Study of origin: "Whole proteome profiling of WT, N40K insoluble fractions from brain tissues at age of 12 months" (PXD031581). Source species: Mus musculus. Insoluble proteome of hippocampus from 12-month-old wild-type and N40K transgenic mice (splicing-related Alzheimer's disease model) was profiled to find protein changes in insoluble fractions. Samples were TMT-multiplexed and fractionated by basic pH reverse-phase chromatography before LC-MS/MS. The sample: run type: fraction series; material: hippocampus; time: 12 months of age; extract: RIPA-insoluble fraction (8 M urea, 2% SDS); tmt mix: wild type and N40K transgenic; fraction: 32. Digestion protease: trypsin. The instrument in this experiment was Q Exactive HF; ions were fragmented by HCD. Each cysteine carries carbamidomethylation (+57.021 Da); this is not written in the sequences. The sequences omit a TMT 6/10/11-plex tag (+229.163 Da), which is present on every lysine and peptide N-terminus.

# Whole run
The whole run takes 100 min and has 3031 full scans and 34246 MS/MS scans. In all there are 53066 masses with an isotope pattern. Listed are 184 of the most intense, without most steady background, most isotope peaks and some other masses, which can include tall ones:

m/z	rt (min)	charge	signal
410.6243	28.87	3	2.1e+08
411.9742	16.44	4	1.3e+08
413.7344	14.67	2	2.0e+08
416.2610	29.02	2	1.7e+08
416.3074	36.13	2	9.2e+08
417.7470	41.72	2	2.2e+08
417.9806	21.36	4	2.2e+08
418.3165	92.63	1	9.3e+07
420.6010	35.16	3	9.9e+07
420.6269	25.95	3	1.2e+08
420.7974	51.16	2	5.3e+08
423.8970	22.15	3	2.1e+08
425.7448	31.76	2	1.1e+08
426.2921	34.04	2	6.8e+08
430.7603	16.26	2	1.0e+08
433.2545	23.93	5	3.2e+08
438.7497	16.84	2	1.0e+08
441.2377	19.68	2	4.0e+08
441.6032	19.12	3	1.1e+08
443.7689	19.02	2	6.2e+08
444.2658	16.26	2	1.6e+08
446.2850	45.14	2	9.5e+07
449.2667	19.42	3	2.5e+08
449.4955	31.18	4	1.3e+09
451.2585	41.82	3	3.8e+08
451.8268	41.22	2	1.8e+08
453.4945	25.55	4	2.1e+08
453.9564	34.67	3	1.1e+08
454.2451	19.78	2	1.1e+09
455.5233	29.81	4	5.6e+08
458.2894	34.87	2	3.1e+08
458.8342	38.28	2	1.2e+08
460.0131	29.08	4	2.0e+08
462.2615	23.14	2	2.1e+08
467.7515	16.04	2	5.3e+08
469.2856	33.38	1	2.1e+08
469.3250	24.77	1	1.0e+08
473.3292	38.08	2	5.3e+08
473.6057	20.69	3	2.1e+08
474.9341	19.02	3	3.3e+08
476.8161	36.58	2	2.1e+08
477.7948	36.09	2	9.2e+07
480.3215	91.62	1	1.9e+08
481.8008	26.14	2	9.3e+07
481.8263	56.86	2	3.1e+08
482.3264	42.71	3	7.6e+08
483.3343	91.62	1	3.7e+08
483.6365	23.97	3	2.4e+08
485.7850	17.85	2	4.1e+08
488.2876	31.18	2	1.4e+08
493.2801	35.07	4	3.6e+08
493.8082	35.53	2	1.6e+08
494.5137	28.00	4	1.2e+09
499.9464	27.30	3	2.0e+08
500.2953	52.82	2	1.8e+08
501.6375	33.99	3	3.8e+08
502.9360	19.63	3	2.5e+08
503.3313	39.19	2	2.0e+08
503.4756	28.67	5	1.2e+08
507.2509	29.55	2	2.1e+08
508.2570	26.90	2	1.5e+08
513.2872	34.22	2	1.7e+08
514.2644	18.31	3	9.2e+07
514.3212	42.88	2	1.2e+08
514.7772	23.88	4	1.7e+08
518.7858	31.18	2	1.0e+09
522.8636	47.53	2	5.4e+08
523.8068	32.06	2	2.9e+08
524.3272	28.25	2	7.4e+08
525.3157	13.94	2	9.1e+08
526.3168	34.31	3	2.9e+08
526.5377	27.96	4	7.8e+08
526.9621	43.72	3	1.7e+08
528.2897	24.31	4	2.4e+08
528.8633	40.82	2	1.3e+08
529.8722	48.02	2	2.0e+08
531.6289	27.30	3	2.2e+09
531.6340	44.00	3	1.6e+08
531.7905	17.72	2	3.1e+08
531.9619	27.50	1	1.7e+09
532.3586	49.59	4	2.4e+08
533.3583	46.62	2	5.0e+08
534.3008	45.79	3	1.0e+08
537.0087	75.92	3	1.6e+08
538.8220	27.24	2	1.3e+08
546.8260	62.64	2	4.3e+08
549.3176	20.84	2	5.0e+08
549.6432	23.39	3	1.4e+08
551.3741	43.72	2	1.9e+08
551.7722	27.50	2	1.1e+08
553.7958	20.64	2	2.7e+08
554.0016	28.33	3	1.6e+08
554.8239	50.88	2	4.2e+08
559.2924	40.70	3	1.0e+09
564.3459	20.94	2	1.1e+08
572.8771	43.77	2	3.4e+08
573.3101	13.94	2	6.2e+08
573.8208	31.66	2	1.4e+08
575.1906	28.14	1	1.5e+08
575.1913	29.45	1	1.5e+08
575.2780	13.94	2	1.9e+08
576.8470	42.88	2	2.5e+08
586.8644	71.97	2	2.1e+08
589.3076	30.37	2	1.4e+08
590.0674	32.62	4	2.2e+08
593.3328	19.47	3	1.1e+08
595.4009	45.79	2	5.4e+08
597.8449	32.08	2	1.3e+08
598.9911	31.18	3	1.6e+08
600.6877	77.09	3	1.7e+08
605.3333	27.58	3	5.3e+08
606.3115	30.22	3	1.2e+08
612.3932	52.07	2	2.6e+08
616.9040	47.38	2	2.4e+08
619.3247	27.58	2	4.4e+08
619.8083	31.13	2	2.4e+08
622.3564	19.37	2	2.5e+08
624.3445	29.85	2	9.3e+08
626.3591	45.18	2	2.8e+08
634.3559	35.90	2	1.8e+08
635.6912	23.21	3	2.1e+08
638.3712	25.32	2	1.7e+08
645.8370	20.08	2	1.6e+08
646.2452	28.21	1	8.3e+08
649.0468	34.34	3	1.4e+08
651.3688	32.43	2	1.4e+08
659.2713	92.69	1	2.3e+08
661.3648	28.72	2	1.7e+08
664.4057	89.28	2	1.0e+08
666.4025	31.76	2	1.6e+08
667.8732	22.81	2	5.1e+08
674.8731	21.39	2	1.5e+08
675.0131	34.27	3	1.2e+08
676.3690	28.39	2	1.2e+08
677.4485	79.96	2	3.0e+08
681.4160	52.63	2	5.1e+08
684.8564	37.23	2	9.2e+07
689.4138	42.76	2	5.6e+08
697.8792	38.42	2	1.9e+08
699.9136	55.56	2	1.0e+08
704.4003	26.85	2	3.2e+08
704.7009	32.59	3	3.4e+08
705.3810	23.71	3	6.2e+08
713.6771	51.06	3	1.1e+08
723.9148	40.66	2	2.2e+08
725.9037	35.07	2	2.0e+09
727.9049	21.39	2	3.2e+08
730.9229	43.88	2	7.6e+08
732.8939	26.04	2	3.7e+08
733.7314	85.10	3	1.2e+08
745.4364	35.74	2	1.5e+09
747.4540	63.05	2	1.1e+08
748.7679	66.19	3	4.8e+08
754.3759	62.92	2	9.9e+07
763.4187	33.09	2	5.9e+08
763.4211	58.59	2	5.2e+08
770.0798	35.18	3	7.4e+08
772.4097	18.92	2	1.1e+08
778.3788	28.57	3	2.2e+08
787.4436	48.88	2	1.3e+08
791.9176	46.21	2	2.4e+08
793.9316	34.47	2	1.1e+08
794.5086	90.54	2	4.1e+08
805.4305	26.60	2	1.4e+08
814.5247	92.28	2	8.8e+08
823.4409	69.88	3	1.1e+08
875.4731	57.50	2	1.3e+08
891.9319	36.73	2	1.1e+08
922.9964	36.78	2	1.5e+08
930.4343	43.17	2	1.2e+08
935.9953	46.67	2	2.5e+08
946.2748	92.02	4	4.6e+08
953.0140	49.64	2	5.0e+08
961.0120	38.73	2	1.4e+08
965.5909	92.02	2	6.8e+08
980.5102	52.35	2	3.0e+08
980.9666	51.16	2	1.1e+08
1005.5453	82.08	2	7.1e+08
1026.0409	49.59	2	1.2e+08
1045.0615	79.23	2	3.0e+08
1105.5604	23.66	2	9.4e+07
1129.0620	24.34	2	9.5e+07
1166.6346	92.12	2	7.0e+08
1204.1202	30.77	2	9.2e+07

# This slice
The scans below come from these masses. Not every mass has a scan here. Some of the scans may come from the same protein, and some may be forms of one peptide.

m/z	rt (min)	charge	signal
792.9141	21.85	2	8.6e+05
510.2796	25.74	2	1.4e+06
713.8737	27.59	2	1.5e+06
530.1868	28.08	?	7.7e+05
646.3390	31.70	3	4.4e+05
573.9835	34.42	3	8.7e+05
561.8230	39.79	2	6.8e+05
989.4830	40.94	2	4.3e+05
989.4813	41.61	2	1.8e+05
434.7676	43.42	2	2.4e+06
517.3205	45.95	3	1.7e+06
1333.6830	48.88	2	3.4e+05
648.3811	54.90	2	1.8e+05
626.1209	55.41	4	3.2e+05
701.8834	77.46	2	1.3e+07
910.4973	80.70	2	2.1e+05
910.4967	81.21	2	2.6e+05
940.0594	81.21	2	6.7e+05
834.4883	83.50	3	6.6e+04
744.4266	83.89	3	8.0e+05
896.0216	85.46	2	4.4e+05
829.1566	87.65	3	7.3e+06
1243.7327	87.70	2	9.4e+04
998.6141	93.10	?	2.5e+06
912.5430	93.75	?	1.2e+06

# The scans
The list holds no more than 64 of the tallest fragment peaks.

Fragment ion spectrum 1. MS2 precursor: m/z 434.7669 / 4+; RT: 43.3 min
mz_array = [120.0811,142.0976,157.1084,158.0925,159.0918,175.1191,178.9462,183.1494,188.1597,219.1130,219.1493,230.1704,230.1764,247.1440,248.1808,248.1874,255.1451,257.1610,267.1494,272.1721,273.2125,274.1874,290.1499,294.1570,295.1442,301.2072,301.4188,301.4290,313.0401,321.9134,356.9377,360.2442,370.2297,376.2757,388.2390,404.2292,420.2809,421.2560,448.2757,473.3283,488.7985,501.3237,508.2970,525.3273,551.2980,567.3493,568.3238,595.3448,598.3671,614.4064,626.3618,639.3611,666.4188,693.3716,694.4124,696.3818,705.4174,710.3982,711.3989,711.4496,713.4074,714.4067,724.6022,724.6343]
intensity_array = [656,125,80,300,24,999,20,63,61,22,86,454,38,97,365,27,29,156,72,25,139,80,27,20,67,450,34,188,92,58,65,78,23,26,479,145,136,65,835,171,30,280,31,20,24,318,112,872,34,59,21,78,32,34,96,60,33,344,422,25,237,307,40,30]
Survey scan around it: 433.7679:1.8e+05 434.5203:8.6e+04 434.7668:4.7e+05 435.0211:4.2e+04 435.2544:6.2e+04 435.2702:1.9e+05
First choice: ASILEPLTRPRPR with an M+1 precursor, fairly high
Annotated peaks: y1-H2O (157.1084), y1-NH3 (158.0925), y1 (175.1191), whole tag (230.1704), y2-NH3 (255.1451), y2 (272.1721), a1 (273.2125), b1 (301.2072), a2 (360.2442), b2-H2O (370.2297), b2 (388.2390), a3 (473.3283), b3 (501.3237), y4-NH3 (508.2970), y4 (525.3273), b4 (614.4064)

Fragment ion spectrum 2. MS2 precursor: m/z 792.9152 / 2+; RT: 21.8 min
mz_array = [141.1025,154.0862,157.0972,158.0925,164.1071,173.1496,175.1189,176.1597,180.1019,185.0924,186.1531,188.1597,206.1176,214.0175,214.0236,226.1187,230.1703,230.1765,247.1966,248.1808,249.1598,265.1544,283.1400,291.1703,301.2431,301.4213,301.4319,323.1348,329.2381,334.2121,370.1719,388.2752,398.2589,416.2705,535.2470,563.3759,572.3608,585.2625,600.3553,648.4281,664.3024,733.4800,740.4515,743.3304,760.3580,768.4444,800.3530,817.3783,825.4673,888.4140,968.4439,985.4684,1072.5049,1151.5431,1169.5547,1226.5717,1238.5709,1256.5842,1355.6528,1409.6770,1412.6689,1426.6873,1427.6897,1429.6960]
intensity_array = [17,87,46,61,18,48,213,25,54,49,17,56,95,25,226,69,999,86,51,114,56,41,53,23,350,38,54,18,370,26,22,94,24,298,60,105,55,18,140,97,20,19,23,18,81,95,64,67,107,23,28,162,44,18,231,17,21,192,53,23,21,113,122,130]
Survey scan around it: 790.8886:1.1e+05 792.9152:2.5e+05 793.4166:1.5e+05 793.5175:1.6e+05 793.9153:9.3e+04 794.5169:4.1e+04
First choice: VSPSPAGPQGSSER, high
Annotated peaks: SP-CO internal (157.0972), y1-NH3 (158.0925), y1 (175.1189), SP internal (185.0924), PQ internal (226.1187), whole tag (230.1703), GPQ internal (283.1400), a1 (301.2431), b1 (329.2381), PQGS internal (370.1719), a2 (388.2752), b2-H2O (398.2589), b2 (416.2705), y5 (535.2470), a4 (572.3608), b4 (600.3553), a6 (740.4515), y7-NH3 (743.3304), y7 (760.3580), b6 (768.4444), y8-NH3 (800.3530), y8 (817.3783), b7 (825.4673), y9 (888.4140), y10-NH3 (968.4439), y10 (985.4684), y11 (1072.5049), y12-H2O (1151.5431), y12 (1169.5547), y13-H2O (1238.5709), y13 (1256.5842)

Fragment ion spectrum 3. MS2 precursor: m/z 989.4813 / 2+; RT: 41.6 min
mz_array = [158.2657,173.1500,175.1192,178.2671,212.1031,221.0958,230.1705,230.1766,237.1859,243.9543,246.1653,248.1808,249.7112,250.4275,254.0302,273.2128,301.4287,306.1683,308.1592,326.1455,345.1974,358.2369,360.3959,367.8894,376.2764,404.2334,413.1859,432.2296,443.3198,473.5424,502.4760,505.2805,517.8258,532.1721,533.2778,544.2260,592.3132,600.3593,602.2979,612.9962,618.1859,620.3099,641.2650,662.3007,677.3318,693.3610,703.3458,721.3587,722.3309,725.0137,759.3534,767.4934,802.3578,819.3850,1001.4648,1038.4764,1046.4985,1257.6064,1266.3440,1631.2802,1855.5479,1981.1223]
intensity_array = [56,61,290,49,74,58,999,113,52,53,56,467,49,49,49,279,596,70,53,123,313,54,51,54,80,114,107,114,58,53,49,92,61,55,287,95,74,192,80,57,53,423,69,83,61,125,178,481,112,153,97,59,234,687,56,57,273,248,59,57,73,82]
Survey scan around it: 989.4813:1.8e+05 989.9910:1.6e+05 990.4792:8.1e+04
First choice: DSTSTPNNLPPSMMTR, high
Annotated peaks: y1 (175.1192), PN internal (212.1031), whole tag (230.1705), PNN internal (326.1455), b1 (345.1974), a2 (404.2334), PPSM internal (413.1859), b2 (432.2296), a3 (505.2805), b3 (533.2778), PPSMM internal (544.2260), a4 (592.3132), b4-H2O (602.2979), b4 (620.3099), a5 (693.3610), b5-H2O (703.3458), b5 (721.3587), y6 (722.3309), y7-NH3 (802.3578), y7 (819.3850), b8 (1046.4985), y11 (1257.6064)

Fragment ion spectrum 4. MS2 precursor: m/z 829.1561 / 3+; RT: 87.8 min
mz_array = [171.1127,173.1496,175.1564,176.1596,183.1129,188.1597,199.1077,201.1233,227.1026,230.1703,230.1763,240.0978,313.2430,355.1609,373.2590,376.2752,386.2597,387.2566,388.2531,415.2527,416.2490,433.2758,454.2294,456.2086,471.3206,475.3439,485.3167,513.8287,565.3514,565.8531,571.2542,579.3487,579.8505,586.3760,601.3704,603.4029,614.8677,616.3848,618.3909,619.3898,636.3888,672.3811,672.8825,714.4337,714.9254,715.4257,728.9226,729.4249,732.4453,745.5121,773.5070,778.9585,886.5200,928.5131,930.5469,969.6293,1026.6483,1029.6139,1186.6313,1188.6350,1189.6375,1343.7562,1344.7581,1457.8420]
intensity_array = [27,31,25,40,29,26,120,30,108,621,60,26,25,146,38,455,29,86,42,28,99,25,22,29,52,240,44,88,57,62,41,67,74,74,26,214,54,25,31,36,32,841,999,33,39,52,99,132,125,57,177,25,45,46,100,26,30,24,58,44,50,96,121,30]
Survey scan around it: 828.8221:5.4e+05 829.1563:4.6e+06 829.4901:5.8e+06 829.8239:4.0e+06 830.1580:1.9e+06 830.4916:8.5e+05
First choice: WKPVGMADLVTPEQVK, high
Annotated peaks: TP-CO internal (171.1127), VT-H2O internal (183.1129), TP internal (199.1077), VT internal (201.1233), PE internal (227.1026), whole tag (230.1703), PEQ internal (355.1609), y1 (376.2752), b2++ (387.2566), a1 (388.2531), y5++ (415.2527), b1 (416.2490), PEQV internal (454.2294), TPEQ internal (456.2086), y2 (475.3439), b4++ (485.3167), b5++ (513.8287), PVGMAD internal (571.2542), b6++ (579.3487), b6++ iso1 (579.8505), y3-NH3 (586.3760), y3 (603.4029), b7++ (614.8677), b8++ (672.3811), b8++ iso1 (672.8825), y4-H2O (714.4337), y4-NH3 (715.4257), b9++ (728.9226), b9++ iso1 (729.4249), y4 (732.4453), a2 (745.5121), b2 (773.5070), y6 (930.5469), b4 (969.6293), b5 (1026.6483), y7 (1029.6139), b8 (1343.7562), b8 iso1 (1344.7581)

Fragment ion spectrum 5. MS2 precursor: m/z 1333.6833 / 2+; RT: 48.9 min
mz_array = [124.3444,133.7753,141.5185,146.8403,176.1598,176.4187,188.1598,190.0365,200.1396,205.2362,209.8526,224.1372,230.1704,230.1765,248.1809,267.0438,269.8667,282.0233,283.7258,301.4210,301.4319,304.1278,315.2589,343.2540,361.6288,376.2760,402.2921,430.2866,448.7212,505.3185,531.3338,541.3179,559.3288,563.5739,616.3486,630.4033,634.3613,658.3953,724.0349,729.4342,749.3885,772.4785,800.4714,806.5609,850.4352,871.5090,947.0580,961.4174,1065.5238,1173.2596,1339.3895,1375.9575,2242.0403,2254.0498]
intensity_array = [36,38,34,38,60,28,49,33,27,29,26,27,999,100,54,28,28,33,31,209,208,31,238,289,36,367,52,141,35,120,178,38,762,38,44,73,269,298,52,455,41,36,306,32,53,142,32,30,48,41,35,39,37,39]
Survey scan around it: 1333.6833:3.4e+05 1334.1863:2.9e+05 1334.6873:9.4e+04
First choice: LSEVAAAGTSVQEQNTTDEEK with an M+1 precursor, fairly high
Annotated peaks: whole tag (230.1704), a1 (315.2589), b1 (343.2540), y1 (376.2760), a2 (402.2921), b2 (430.2866), y2 (505.3185), a3 (531.3338), b3-H2O (541.3179), b3 (559.3288), y3-H2O (616.3486), a4 (630.4033), y3 (634.3613), b4 (658.3953), b5 (729.4342), y4 (749.3885), a6 (772.4785), b6 (800.4714), y5 (850.4352), b7 (871.5090), y7 (1065.5238)

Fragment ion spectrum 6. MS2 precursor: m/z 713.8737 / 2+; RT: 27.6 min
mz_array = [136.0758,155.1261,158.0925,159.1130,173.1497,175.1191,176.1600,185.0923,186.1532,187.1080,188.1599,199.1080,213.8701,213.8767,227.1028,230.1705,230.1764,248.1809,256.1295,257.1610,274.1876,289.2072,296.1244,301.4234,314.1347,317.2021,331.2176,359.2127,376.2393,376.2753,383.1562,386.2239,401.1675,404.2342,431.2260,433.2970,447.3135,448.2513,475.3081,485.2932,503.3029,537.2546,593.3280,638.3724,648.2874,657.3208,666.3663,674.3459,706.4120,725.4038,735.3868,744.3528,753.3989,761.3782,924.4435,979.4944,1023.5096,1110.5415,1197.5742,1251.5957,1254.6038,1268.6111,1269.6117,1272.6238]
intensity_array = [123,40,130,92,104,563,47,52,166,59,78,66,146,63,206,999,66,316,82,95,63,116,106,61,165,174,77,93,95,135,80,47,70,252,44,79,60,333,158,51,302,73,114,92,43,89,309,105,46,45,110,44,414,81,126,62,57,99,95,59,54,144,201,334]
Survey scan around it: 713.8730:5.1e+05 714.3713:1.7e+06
First choice: SSVYSPESSVR, high
Annotated peaks: imm. Y (136.0758), y1-NH3 (158.0925), SV-CO internal (159.1130), y1 (175.1191), SP internal (185.0923), SV internal (187.1080), PE-CO internal (199.1080), PE internal (227.1028), whole tag (230.1705), y2-NH3 (257.1610), y2 (274.1876), a1 (289.2072), SPE-H2O internal (296.1244), SPE internal (314.1347), b1 (317.2021), a2 (376.2393), b2-H2O (386.2239), SPES internal (401.1675), b2 (404.2342), y4-NH3 (431.2260), y4 (448.2513), a3 (475.3081), b3-H2O (485.2932), b3 (503.3029), a4 (638.3724), y6-NH3 (657.3208), b4 (666.3663), y6 (674.3459), a5 (725.4038), b5-H2O (735.3868), y7-NH3 (744.3528), b5 (753.3989), y7 (761.3782), y8 (924.4435), b7 (979.4944), y9 (1023.5096), y10 (1110.5415)

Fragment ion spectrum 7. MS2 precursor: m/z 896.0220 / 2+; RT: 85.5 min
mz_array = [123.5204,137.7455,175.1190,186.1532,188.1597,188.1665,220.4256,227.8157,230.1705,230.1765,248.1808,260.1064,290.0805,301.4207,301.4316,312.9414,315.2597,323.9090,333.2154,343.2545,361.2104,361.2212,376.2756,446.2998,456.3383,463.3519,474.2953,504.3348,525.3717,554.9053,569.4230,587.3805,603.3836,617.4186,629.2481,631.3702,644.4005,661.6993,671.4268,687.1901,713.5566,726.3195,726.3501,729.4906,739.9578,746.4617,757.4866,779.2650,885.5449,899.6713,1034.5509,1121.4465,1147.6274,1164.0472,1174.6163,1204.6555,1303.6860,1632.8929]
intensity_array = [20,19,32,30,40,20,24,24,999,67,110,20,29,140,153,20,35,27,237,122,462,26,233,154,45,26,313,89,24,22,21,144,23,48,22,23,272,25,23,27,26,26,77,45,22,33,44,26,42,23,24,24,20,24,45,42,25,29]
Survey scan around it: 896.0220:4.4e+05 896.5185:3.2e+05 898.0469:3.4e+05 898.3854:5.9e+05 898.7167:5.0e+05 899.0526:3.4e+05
First choice: MILGIQCELQK, high
Annotated peaks: whole tag (230.1705), CE internal (290.0805), a1 (333.2154), b1 (361.2104), y1 (376.2756), a2 (446.2998), b2 (474.2953), y2 (504.3348), b3 (587.3805), y3 (617.4186), b4 (644.4005), a5 (729.4906), y4 (746.4617), b5 (757.4866), b6 (885.5449), y6 (1034.5509), y7 (1147.6274), b8 (1174.6163), y8 (1204.6555)

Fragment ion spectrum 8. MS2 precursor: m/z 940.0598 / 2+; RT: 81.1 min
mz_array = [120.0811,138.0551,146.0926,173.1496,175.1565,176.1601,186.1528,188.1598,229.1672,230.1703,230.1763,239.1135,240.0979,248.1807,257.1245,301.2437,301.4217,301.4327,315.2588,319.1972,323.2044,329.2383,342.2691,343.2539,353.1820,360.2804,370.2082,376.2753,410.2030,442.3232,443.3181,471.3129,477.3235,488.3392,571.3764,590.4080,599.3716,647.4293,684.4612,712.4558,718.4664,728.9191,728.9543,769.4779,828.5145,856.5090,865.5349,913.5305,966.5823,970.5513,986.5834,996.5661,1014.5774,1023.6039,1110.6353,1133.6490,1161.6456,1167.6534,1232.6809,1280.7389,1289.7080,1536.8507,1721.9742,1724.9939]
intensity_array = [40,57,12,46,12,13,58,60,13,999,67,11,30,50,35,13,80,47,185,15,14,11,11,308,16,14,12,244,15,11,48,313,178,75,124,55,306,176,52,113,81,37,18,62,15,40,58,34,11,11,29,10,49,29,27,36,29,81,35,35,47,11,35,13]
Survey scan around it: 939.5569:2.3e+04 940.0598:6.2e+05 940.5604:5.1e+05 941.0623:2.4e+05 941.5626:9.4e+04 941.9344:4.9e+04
First choice: IQQLGSGTFAGLTK, high
Annotated peaks: imm. F (120.0811), whole tag (230.1703), QQ internal (257.1245), a1 (315.2588), b1 (343.2539), QQL internal (370.2082), y1 (376.2753), a2 (443.3181), b2 (471.3129), y2 (477.3235), a3 (571.3764), y3 (590.4080), b3 (599.3716), y4 (647.4293), a4 (684.4612), b4 (712.4558), y5 (718.4664), b5 (769.4779), a6 (828.5145), b6 (856.5090), y6 (865.5349), b7 (913.5305), y7 (966.5823), a8 (986.5834), b8-H2O (996.5661), b8 (1014.5774), y8 (1023.6039), y9 (1110.6353), a9 (1133.6490), b9 (1161.6456), y10 (1167.6534), b10 (1232.6809), y11 (1280.7389), b11 (1289.7080), y13 (1536.8507)

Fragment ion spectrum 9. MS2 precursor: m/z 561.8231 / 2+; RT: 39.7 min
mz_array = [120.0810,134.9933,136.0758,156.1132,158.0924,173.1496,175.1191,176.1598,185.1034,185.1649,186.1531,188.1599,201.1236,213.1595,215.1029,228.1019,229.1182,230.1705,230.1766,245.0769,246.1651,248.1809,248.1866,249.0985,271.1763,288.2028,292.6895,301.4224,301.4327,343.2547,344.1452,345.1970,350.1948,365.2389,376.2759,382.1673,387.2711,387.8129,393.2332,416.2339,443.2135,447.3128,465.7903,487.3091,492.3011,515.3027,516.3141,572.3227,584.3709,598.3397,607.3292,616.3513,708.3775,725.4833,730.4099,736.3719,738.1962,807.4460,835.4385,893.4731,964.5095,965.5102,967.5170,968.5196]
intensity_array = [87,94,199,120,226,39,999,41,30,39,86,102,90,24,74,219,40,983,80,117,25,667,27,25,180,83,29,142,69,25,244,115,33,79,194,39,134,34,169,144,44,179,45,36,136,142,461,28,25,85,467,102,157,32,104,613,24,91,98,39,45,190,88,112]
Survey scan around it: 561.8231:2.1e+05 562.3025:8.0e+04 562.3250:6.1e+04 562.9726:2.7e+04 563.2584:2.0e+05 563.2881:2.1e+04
First choice: YVDEVIR, high
Annotated peaks: imm. Y (136.0758), y1-NH3 (158.0924), y1 (175.1191), VI-CO internal (185.1649), EV-CO internal (201.1236), VI internal (213.1595), VD internal (215.1029), EV internal (229.1182), whole tag (230.1705), DE internal (245.0769), y2-NH3 (271.1763), y2 (288.2028), VDE internal (344.1452), a1 (365.2389), y3 (387.2711), b1 (393.2332), VDEV internal (443.2135), b2 (492.3011), y4 (516.3141), b3 (607.3292), a4 (708.3775), y6 (730.4099), b4 (736.3719), a5 (807.4460), b5 (835.4385)

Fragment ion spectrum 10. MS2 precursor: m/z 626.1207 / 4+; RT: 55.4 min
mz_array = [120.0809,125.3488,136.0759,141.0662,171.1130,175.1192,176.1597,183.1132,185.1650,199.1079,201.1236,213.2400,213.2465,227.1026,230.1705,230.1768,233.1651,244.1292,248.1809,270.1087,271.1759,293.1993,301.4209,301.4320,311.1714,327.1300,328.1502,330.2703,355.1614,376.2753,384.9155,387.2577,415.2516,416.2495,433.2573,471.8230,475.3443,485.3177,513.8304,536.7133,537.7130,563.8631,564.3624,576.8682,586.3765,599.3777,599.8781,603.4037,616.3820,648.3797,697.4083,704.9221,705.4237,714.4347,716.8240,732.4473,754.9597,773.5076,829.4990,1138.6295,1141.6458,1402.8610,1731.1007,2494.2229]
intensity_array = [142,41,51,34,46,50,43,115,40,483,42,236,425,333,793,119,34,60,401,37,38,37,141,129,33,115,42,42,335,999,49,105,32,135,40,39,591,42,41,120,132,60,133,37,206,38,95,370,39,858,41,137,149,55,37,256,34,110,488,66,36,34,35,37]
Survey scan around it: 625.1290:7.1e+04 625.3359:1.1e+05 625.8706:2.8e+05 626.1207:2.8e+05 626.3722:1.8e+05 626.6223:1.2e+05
Relative to scan 4, the neutral mass is about 16.01 Da heavier. Shared peaks include scan 4's b2++, b4++, b5++, y1, y2, y3, y4 and y5++.
First choice: WKPVGM[+15.9949]ADLVTPEQVK, fairly high
Annotated peaks: whole tag (230.1705), TPE internal (328.1502), PEQ internal (355.1614), y1 (376.2753), b2++ (387.2577), y5++ (415.2516), b1 (416.2495), y2 (475.3443), b4++ (485.3177), b5++ (513.8304), y3-NH3 (586.3765), y3 (603.4037), y4-H2O (714.4347), y4 (732.4473), b2 (773.5076), y5 (829.4990)

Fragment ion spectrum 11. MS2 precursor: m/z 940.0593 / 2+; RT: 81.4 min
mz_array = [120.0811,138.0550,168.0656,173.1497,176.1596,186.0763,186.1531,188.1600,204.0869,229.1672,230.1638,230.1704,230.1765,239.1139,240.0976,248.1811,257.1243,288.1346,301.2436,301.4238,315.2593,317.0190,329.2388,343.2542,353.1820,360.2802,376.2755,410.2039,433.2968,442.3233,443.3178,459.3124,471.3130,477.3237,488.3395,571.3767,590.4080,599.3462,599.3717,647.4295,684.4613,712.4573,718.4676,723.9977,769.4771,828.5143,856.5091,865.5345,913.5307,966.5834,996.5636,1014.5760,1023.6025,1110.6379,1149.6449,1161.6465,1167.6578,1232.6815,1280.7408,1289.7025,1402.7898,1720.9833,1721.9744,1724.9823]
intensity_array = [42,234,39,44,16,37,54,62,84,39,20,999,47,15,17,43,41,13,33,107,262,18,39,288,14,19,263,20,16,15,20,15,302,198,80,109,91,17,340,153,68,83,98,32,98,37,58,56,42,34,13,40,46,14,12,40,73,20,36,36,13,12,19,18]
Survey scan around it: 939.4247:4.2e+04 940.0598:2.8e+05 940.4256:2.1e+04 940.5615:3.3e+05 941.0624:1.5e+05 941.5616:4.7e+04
The same precursor as scan 8 and at about the same time. The peaks in common include scan 8's y4, y5, y6, y7, y8, y9, y10 and y11.
First choice: IQQLGSGTFAGLTK, high
Annotated peaks: imm. F (120.0811), whole tag (230.1704), QQ internal (257.1243), a1 (315.2593), b1 (343.2542), y1 (376.2755), a2 (443.3178), y2-H2O (459.3124), b2 (471.3130), y2 (477.3237), a3 (571.3767), y3 (590.4080), b3 (599.3717), y4 (647.4295), a4 (684.4613), b4 (712.4573), y5 (718.4676), b5 (769.4771), a6 (828.5143), b6 (856.5091), y6 (865.5345), b7 (913.5307), y7 (966.5834), b8-H2O (996.5636), b8 (1014.5760), y8 (1023.6025), y9 (1110.6379), y10-H2O (1149.6449), b9 (1161.6465), y10 (1167.6578), b10 (1232.6815), y11 (1280.7408), b11 (1289.7025), b12 (1402.7898)

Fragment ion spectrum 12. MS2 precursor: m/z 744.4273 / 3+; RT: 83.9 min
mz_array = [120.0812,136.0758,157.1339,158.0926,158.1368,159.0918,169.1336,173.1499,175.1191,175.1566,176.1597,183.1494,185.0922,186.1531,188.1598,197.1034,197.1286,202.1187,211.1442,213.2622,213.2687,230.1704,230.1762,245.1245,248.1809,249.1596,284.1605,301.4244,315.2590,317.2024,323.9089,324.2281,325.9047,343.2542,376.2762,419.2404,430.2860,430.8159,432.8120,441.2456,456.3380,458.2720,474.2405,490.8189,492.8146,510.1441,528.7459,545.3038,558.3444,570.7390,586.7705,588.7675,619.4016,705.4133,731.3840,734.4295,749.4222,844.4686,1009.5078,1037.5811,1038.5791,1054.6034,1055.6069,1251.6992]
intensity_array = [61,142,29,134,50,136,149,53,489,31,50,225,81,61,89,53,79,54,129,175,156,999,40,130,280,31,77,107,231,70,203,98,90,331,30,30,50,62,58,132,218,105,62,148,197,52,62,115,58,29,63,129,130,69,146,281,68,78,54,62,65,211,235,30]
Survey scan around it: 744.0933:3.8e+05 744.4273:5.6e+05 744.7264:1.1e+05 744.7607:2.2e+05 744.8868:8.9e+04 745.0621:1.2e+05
First choice: ILYDQTGRPILWSPVSR with an M+1 precursor, high
Annotated peaks: imm. Y (136.0758), y1-NH3 (158.0926), imm. W (159.0918), y1 (175.1191), whole tag (230.1704), y2-NH3 (245.1245), SPV internal (284.1605), a1 (315.2590), PIL internal (324.2281), b1 (343.2542), y4-NH3 (441.2456), b2 (456.3380), y4 (458.2720), y5 (545.3038), b3 (619.4016), y6 (731.3840), b4 (734.4295), y7 (844.4686), y9-NH3 (1037.5811), y9-NH3 iso1 (1038.5791), y9 (1054.6034), y9 iso1 (1055.6069)

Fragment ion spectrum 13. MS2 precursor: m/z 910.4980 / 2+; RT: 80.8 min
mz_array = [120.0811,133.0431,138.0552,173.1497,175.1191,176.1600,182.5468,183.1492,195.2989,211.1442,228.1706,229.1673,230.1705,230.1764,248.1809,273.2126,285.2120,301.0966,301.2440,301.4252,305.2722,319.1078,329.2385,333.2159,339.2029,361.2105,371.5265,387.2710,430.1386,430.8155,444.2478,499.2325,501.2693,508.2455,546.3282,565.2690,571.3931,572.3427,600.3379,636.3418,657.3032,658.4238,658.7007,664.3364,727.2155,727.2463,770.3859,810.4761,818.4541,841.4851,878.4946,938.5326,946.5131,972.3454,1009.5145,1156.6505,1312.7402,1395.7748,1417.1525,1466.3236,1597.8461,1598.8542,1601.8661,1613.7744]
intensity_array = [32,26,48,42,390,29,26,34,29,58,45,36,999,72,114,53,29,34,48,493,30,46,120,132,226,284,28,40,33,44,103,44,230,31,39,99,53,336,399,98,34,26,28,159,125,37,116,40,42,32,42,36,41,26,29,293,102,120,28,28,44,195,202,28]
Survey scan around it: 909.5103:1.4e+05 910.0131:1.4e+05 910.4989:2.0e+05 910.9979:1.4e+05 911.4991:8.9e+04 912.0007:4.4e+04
First choice: MM[+15.9949]GVPLQCSALLVR, fairly high
Annotated peaks: imm. C(cam) (133.0431), y1 (175.1191), whole tag (230.1705), CSA-H2O internal (301.0966), CSA internal (319.1078), a1 (333.2159), PLQ internal (339.2029), b1 (361.2105), y3 (387.2710), b2-CH4SO (444.2478), PLQC internal (499.2325), b3-CH4SO (501.2693), b2 (508.2455), b3 (565.2690), y5 (571.3931), b4-CH4SO (600.3379), a4 (636.3418), PLQCSA internal (657.3032), y6 (658.4238), b4 (664.3364), b6-CH4SO (810.4761), y7 (818.4541), p-CH4SO++ (878.4946), b7-CH4SO (938.5326), y8 (946.5131), y10 (1156.6505), y12 (1312.7402), y13-CH4SO (1395.7748)

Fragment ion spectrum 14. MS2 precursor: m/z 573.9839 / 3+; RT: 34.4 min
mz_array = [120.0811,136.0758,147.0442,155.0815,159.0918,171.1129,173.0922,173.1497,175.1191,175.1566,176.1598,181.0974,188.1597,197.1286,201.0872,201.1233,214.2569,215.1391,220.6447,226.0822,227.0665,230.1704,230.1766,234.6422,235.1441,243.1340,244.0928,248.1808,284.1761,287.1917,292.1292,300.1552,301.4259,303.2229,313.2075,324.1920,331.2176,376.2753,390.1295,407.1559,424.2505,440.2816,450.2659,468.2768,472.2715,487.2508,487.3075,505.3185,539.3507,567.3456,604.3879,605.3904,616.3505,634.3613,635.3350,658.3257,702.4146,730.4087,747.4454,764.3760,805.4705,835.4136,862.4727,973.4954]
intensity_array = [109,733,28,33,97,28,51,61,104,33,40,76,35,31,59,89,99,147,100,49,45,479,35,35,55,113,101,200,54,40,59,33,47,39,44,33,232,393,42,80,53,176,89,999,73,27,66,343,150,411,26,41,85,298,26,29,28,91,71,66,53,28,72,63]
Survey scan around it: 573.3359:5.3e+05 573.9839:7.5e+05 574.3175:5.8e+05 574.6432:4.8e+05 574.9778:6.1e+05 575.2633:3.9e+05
First choice: THVYQDIEEK, high
Annotated peaks: imm. Y (136.0758), IE-CO internal (215.1391), whole tag (230.1704), b2++ (234.6422), IE internal (243.1340), QD internal (244.0928), b3++ (284.1761), YQ internal (292.1292), a1 (303.2229), b1 (331.2176), y1 (376.2753), YQD internal (407.1559), a2 (440.2816), b2-H2O (450.2659), b2 (468.2768), b6++ (487.2508), y2-H2O (487.3075), y2 (505.3185), a3 (539.3507), b3 (567.3456), y3-H2O (616.3505), y3 (634.3613), a4 (702.4146), b4 (730.4087), y4 (747.4454), y5 (862.4727), b6 (973.4954)

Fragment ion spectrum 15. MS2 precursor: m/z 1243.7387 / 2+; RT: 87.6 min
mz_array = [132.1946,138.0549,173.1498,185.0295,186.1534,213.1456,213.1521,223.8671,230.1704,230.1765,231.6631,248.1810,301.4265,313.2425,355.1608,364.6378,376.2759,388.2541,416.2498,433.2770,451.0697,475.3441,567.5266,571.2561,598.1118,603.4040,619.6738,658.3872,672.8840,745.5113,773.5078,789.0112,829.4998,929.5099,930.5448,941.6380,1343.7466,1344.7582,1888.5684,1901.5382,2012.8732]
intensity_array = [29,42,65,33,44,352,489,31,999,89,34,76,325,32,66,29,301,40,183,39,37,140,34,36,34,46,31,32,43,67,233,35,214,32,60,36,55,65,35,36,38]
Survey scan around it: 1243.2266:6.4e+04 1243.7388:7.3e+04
First choice: WKPVGMADLVTPEQVK with an M+1 precursor, high
Annotated peaks: whole tag (230.1704), PEQ internal (355.1608), y1 (376.2759), a1 (388.2541), b1 (416.2498), y2 (475.3441), PVGMAD internal (571.2561), y3 (603.4040), a2 (745.5113), b2 (773.5078), y5 (829.4998), y6 (930.5448), b8 (1343.7466), b8 iso1 (1344.7582)

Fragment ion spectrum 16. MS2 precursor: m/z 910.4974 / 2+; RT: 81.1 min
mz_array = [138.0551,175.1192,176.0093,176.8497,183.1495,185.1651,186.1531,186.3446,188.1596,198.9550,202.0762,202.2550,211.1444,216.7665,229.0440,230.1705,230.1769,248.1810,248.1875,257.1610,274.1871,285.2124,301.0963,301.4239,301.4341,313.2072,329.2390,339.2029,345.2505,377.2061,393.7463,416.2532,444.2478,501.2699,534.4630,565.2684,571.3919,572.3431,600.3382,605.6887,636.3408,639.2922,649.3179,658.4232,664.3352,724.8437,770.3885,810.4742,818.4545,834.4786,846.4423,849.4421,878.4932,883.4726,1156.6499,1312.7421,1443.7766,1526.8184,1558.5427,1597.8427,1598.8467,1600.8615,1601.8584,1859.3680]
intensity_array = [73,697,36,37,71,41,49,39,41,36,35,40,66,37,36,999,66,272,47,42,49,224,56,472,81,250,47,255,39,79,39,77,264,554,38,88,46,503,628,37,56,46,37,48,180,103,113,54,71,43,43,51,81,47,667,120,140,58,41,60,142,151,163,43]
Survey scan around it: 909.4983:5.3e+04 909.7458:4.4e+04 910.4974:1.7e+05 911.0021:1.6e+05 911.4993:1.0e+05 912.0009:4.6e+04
The same precursor as scan 13 and at about the same time. A modification may sit on another residue here, which would move the fragments between the two sites. Recurring here: scan 13's b3, b4, y1, y5, y6, y7, y10 and y12.
First choice: M[+15.9949]MGVPLQCSALLVR, high
Annotated peaks: y1 (175.1192), whole tag (230.1705), y2-NH3 (257.1610), y2 (274.1871), PLQ internal (339.2029), b1 (377.2061), b2-CH4SO (444.2478), b3-CH4SO (501.2699), b3 (565.2684), y5 (571.3919), b4-CH4SO (600.3382), a4 (636.3408), y6 (658.4232), b4 (664.3352), b6-CH4SO (810.4742), y7 (818.4545), p-CH4SO++ (878.4932), y10 (1156.6499), y12 (1312.7421), y13 (1443.7766)

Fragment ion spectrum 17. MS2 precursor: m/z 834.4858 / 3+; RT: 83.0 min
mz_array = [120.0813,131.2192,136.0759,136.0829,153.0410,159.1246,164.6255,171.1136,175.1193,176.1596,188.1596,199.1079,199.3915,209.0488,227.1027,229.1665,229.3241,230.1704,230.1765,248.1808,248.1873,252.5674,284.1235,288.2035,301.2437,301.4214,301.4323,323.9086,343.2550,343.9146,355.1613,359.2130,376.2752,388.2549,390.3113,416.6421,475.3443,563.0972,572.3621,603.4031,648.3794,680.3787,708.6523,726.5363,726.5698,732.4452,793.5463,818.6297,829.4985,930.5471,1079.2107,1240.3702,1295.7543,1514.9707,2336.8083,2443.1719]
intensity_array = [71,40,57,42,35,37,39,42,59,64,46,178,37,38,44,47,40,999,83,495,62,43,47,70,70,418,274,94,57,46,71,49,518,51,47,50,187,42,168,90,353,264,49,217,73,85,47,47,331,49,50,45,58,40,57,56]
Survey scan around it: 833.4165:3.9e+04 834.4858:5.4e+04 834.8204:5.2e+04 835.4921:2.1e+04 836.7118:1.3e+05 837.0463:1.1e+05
Same neutral mass as scan 10, in a different charge state, but 28 min later. Shared peaks include that scan's y1, y2, y3, y4 and y5.
First choice: WKPVGM[+15.9949]ADLVTPEQVK, fairly high
Annotated peaks: whole tag (230.1704), PEQ internal (355.1613), y1 (376.2752), a1 (388.2549), y2 (475.3443), y3 (603.4031), b8++ (680.3787), y4 (732.4452), y5 (829.4985), y6 (930.5471), b8-CH4SO (1295.7543)

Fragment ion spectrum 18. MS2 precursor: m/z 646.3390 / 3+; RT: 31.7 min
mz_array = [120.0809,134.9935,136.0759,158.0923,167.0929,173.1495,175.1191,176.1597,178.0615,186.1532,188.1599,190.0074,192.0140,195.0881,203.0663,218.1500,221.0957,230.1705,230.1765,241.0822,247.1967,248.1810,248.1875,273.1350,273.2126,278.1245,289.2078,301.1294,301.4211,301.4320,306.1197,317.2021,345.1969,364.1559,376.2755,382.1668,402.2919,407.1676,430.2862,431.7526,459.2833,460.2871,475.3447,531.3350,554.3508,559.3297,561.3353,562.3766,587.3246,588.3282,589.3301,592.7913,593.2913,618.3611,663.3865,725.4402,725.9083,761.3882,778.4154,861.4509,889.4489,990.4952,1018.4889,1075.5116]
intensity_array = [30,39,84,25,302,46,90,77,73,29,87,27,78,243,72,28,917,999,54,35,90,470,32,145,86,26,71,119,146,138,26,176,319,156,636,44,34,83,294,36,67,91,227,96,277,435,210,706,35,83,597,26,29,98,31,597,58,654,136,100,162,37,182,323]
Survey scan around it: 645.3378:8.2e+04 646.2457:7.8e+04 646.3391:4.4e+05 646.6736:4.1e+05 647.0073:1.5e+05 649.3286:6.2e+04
First choice: SLESDQEGHYSVK, high
Annotated peaks: imm. Y (136.0759), GH-CO internal (167.0929), GH internal (195.0881), SD internal (203.0663), whole tag (230.1705), HY-CO internal (273.1350), a1 (289.2078), HY internal (301.1294), b1 (317.2021), y1 (376.2755), a2 (402.2919), b2 (430.2862), y5++ (431.7526), y2 (475.3447), a3 (531.3350), b3 (559.3297), y3 (562.3766), y4 (725.4402), b5 (761.3882), a6 (861.4509), b6 (889.4489), a7 (990.4952), b7 (1018.4889), b8 (1075.5116)

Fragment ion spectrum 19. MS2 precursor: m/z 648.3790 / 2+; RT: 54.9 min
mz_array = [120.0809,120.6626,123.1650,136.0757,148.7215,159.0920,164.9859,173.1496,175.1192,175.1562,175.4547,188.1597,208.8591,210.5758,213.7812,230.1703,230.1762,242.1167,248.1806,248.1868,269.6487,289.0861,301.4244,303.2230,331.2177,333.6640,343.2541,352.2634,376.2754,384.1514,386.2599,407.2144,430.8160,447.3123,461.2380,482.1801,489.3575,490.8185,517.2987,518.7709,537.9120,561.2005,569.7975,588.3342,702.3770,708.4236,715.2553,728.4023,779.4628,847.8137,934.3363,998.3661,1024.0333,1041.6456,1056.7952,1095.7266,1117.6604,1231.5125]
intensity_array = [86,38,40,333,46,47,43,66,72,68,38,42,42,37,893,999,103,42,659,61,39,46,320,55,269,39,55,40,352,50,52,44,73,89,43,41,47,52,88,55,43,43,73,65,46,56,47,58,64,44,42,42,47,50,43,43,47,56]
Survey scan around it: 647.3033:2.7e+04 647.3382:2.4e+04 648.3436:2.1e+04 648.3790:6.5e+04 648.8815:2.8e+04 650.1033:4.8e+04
First choice: TWANFAK, high
Annotated peaks: imm. F (120.0809), imm. W (159.0920), whole tag (230.1703), a1 (303.2230), b1 (331.2177), y1 (376.2754), y2 (447.3123), b2 (517.2987), b3 (588.3342), b4 (702.3770), y4 (708.4236), y5 (779.4628)

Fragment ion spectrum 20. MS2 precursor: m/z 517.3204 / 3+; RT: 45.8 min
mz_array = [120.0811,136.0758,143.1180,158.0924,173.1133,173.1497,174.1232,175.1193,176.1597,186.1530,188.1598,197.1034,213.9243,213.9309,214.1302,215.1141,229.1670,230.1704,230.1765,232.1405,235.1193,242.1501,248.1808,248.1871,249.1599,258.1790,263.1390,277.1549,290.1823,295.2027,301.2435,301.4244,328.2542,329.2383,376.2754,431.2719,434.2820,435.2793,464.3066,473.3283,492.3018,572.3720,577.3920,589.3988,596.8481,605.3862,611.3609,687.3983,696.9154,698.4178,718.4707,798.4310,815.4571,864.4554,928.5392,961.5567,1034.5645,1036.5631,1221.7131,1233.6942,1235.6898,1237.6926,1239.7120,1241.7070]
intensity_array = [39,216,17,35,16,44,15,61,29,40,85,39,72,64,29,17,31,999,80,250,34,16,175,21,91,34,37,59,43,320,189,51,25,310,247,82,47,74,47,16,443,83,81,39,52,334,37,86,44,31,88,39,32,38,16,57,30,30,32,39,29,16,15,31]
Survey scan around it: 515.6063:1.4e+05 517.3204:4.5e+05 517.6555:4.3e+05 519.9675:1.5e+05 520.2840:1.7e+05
First choice: VYLLQDGRK, high
Annotated peaks: imm. Y (136.0758), GR internal (214.1302), whole tag (230.1704), LQ internal (242.1501), YL-CO internal (249.1599), y2-NH3++ (258.1790), YL internal (277.1549), y3++ (295.2027), a1 (301.2435), b1 (329.2383), y1 (376.2754), a2 (464.3066), b2 (492.3018), y3-NH3 (572.3720), a3 (577.3920), y3 (589.3988), b3 (605.3862), y8++ (611.3609), y4-NH3 (687.3983), b4 (718.4707), y5-NH3 (815.4571), y6-NH3 (928.5392), b6 (961.5567), y8 (1221.7131)

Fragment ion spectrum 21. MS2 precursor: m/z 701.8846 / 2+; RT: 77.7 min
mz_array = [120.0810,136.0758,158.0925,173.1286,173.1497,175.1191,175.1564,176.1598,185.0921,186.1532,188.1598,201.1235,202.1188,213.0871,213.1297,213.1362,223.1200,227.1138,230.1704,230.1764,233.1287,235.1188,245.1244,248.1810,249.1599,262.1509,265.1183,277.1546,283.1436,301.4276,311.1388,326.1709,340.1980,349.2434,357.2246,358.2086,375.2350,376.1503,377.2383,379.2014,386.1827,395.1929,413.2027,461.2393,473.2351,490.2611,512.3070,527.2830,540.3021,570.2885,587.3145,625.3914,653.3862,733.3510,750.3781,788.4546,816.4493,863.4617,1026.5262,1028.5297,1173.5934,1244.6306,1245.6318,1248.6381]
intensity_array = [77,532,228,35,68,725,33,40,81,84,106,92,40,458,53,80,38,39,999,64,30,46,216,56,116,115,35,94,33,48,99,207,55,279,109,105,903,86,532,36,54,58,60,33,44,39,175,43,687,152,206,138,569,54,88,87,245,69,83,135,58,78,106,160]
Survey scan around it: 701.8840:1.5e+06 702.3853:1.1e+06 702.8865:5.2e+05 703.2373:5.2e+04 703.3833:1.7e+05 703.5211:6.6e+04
First choice: FYLYPDLSR, fairly high; else FYLYPDISR, very low
The sequence fits with Ile and with Leu.
Annotated peaks (first sequence): imm. F (120.0810), imm. Y (136.0758), y1-NH3 (158.0925), LS-CO internal (173.1286), y1 (175.1191), PD-CO internal (185.0921), LS internal (201.1235), PD internal (213.0871), whole tag (230.1704), y2-NH3 (245.1244), YL-CO internal (249.1599), y2 (262.1509), YL internal (277.1546), PDL internal (326.1709), a1 (349.2434), y3-H2O (357.2246), y3-NH3 (358.2086), y3 (375.2350), YPD internal (376.1503), b1 (377.2383), PDLS internal (413.2027), y4-NH3 (473.2351), y4 (490.2611), a2 (512.3070), b2 (540.3021), y5-NH3 (570.2885), y5 (587.3145), a3 (625.3914), b3 (653.3862), y6-NH3 (733.3510), y6 (750.3781), a4 (788.4546), b4 (816.4493), y7 (863.4617), y8 (1026.5262), b6 (1028.5297)

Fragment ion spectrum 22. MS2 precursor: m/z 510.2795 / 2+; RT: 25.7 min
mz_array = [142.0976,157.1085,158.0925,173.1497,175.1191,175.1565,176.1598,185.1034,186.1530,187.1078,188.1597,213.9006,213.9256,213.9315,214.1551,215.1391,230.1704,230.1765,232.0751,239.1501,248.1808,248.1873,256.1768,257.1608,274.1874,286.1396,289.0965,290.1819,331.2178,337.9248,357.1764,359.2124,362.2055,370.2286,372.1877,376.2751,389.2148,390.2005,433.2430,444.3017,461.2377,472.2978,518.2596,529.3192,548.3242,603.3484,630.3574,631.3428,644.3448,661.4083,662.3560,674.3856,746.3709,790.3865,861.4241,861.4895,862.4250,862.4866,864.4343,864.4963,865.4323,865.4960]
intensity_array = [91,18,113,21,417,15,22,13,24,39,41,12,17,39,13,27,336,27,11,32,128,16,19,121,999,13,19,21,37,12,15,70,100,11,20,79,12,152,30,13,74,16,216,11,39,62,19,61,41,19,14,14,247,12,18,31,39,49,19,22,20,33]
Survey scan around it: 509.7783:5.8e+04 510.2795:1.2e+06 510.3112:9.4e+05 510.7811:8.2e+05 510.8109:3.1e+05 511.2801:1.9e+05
First choice: CAGIDVR, high
Annotated peaks: y1-H2O (157.1085), y1-NH3 (158.0925), y1 (175.1191), whole tag (230.1704), y2-H2O (256.1768), y2-NH3 (257.1608), y2 (274.1874), GID internal (286.1396), AGID internal (357.1764), a1 (362.2055), y3-NH3 (372.1877), y3 (389.2148), b1 (390.2005), a2 (433.2430), b2 (461.2377), b3 (518.2596), a4 (603.3484), y6 (630.3574), b4 (631.3428), b5 (746.3709)

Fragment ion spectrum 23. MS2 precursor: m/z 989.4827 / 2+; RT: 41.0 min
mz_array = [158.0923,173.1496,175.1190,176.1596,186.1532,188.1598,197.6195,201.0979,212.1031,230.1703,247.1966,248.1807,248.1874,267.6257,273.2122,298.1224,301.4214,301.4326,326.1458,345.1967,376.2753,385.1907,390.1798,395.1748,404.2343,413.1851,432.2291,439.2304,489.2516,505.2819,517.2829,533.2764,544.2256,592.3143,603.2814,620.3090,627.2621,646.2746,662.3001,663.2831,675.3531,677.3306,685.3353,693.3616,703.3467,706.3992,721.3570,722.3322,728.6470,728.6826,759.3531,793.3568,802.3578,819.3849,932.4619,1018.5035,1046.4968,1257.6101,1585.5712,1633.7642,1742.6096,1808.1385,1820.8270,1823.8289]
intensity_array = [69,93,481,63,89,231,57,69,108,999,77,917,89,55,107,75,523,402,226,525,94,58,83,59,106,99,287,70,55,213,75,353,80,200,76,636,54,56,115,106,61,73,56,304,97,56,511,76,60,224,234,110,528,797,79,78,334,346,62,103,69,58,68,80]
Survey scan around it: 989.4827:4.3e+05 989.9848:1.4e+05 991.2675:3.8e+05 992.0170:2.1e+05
The same precursor as scan 3. Shared peaks include that scan's b3, b4, b5, b8, y1, y6, y7 and y11.
First choice: DSTSTPNNLPPSMMTR, high
Annotated peaks: y1-NH3 (158.0923), y1 (175.1190), PN internal (212.1031), whole tag (230.1703), PNN internal (326.1458), b1 (345.1967), y3-NH3 (390.1798), a2 (404.2343), PPSM internal (413.1851), b2 (432.2291), PNNL internal (439.2304), a3 (505.2819), b3 (533.2764), PPSMM internal (544.2256), a4 (592.3143), b4 (620.3090), a5 (693.3616), b5-H2O (703.3467), b5 (721.3570), y6 (722.3322), y7-NH3 (802.3578), y7 (819.3849), a8 (1018.5035), b8 (1046.4968), y11 (1257.6101), y15 (1633.7642)

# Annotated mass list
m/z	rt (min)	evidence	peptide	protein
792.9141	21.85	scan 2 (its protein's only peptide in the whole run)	VSPSPAGPQGSSER	Parp12 (rests on one peptide)
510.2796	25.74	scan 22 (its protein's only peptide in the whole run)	CAGIDVR	Metap2 (rests on one peptide)
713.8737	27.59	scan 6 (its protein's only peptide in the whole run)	SSVYSPESSVR	Ppip5k1 (rests on one peptide)
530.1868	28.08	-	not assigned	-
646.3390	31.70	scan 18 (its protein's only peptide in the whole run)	SLESDQEGHYSVK	Frmd4a (rests on one peptide)
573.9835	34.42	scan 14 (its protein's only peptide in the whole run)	THVYQDIEEK	Zc3h12c (rests on one peptide)
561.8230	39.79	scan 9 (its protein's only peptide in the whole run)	YVDEVIR	Pcyt1b (rests on one peptide)
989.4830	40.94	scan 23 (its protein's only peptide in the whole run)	DSTSTPNNLPPSMMTR	Mark4 (rests on one peptide)
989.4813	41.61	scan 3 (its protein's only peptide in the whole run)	DSTSTPNNLPPSMMTR	Mark4 (rests on one peptide)
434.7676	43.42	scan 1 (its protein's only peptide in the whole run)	ASILEPLTRPRPR with an M+1 precursor	Elfn1 (rests on one peptide)
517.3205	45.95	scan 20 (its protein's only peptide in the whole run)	VYLLQDGRK	Syt12 (rests on one peptide)
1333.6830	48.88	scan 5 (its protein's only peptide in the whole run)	LSEVAAAGTSVQEQNTTDEEK with an M+1 precursor	Clec16a (rests on one peptide)
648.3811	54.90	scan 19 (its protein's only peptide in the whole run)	TWANFAK	Bche (rests on one peptide)
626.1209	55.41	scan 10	WKPVGM[+15.9949]ADLVTPEQVK	Dnajc6
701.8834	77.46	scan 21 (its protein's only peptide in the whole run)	FYLYPDLSR	Slc6a11 (or a close relative) (rests on one peptide)
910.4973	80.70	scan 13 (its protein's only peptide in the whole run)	MM[+15.9949]GVPLQCSALLVR	Gad2 (rests on one peptide)
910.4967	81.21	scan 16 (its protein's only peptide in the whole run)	M[+15.9949]MGVPLQCSALLVR	Gad2 (rests on one peptide)
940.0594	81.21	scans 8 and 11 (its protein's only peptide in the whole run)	IQQLGSGTFAGLTK	Elfn1 (rests on one peptide)
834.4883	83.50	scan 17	WKPVGM[+15.9949]ADLVTPEQVK	Dnajc6
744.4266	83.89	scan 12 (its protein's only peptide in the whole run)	ILYDQTGRPILWSPVSR with an M+1 precursor	Tenm1 (rests on one peptide)
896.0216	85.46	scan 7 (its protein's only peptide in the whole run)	MILGIQCELQK	Tenm1 (rests on one peptide)
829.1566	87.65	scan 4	WKPVGMADLVTPEQVK	Dnajc6
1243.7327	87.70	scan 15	WKPVGMADLVTPEQVK with an M+1 precursor	Dnajc6
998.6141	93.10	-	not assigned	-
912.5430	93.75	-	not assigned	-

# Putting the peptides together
- Scans 1, 8 and 11: 2 peptides of Protein ELFN1 (Elfn1, Q8C8T7). These scans cover residues 168-181 and 734-746 of its 828 residues.
- Scans 7 and 12: 2 peptides of Teneurin-1 (Tenm1, Q9WTS4). These scans cover residues 1827-1843 and 2480-2490 of its 2731 residues.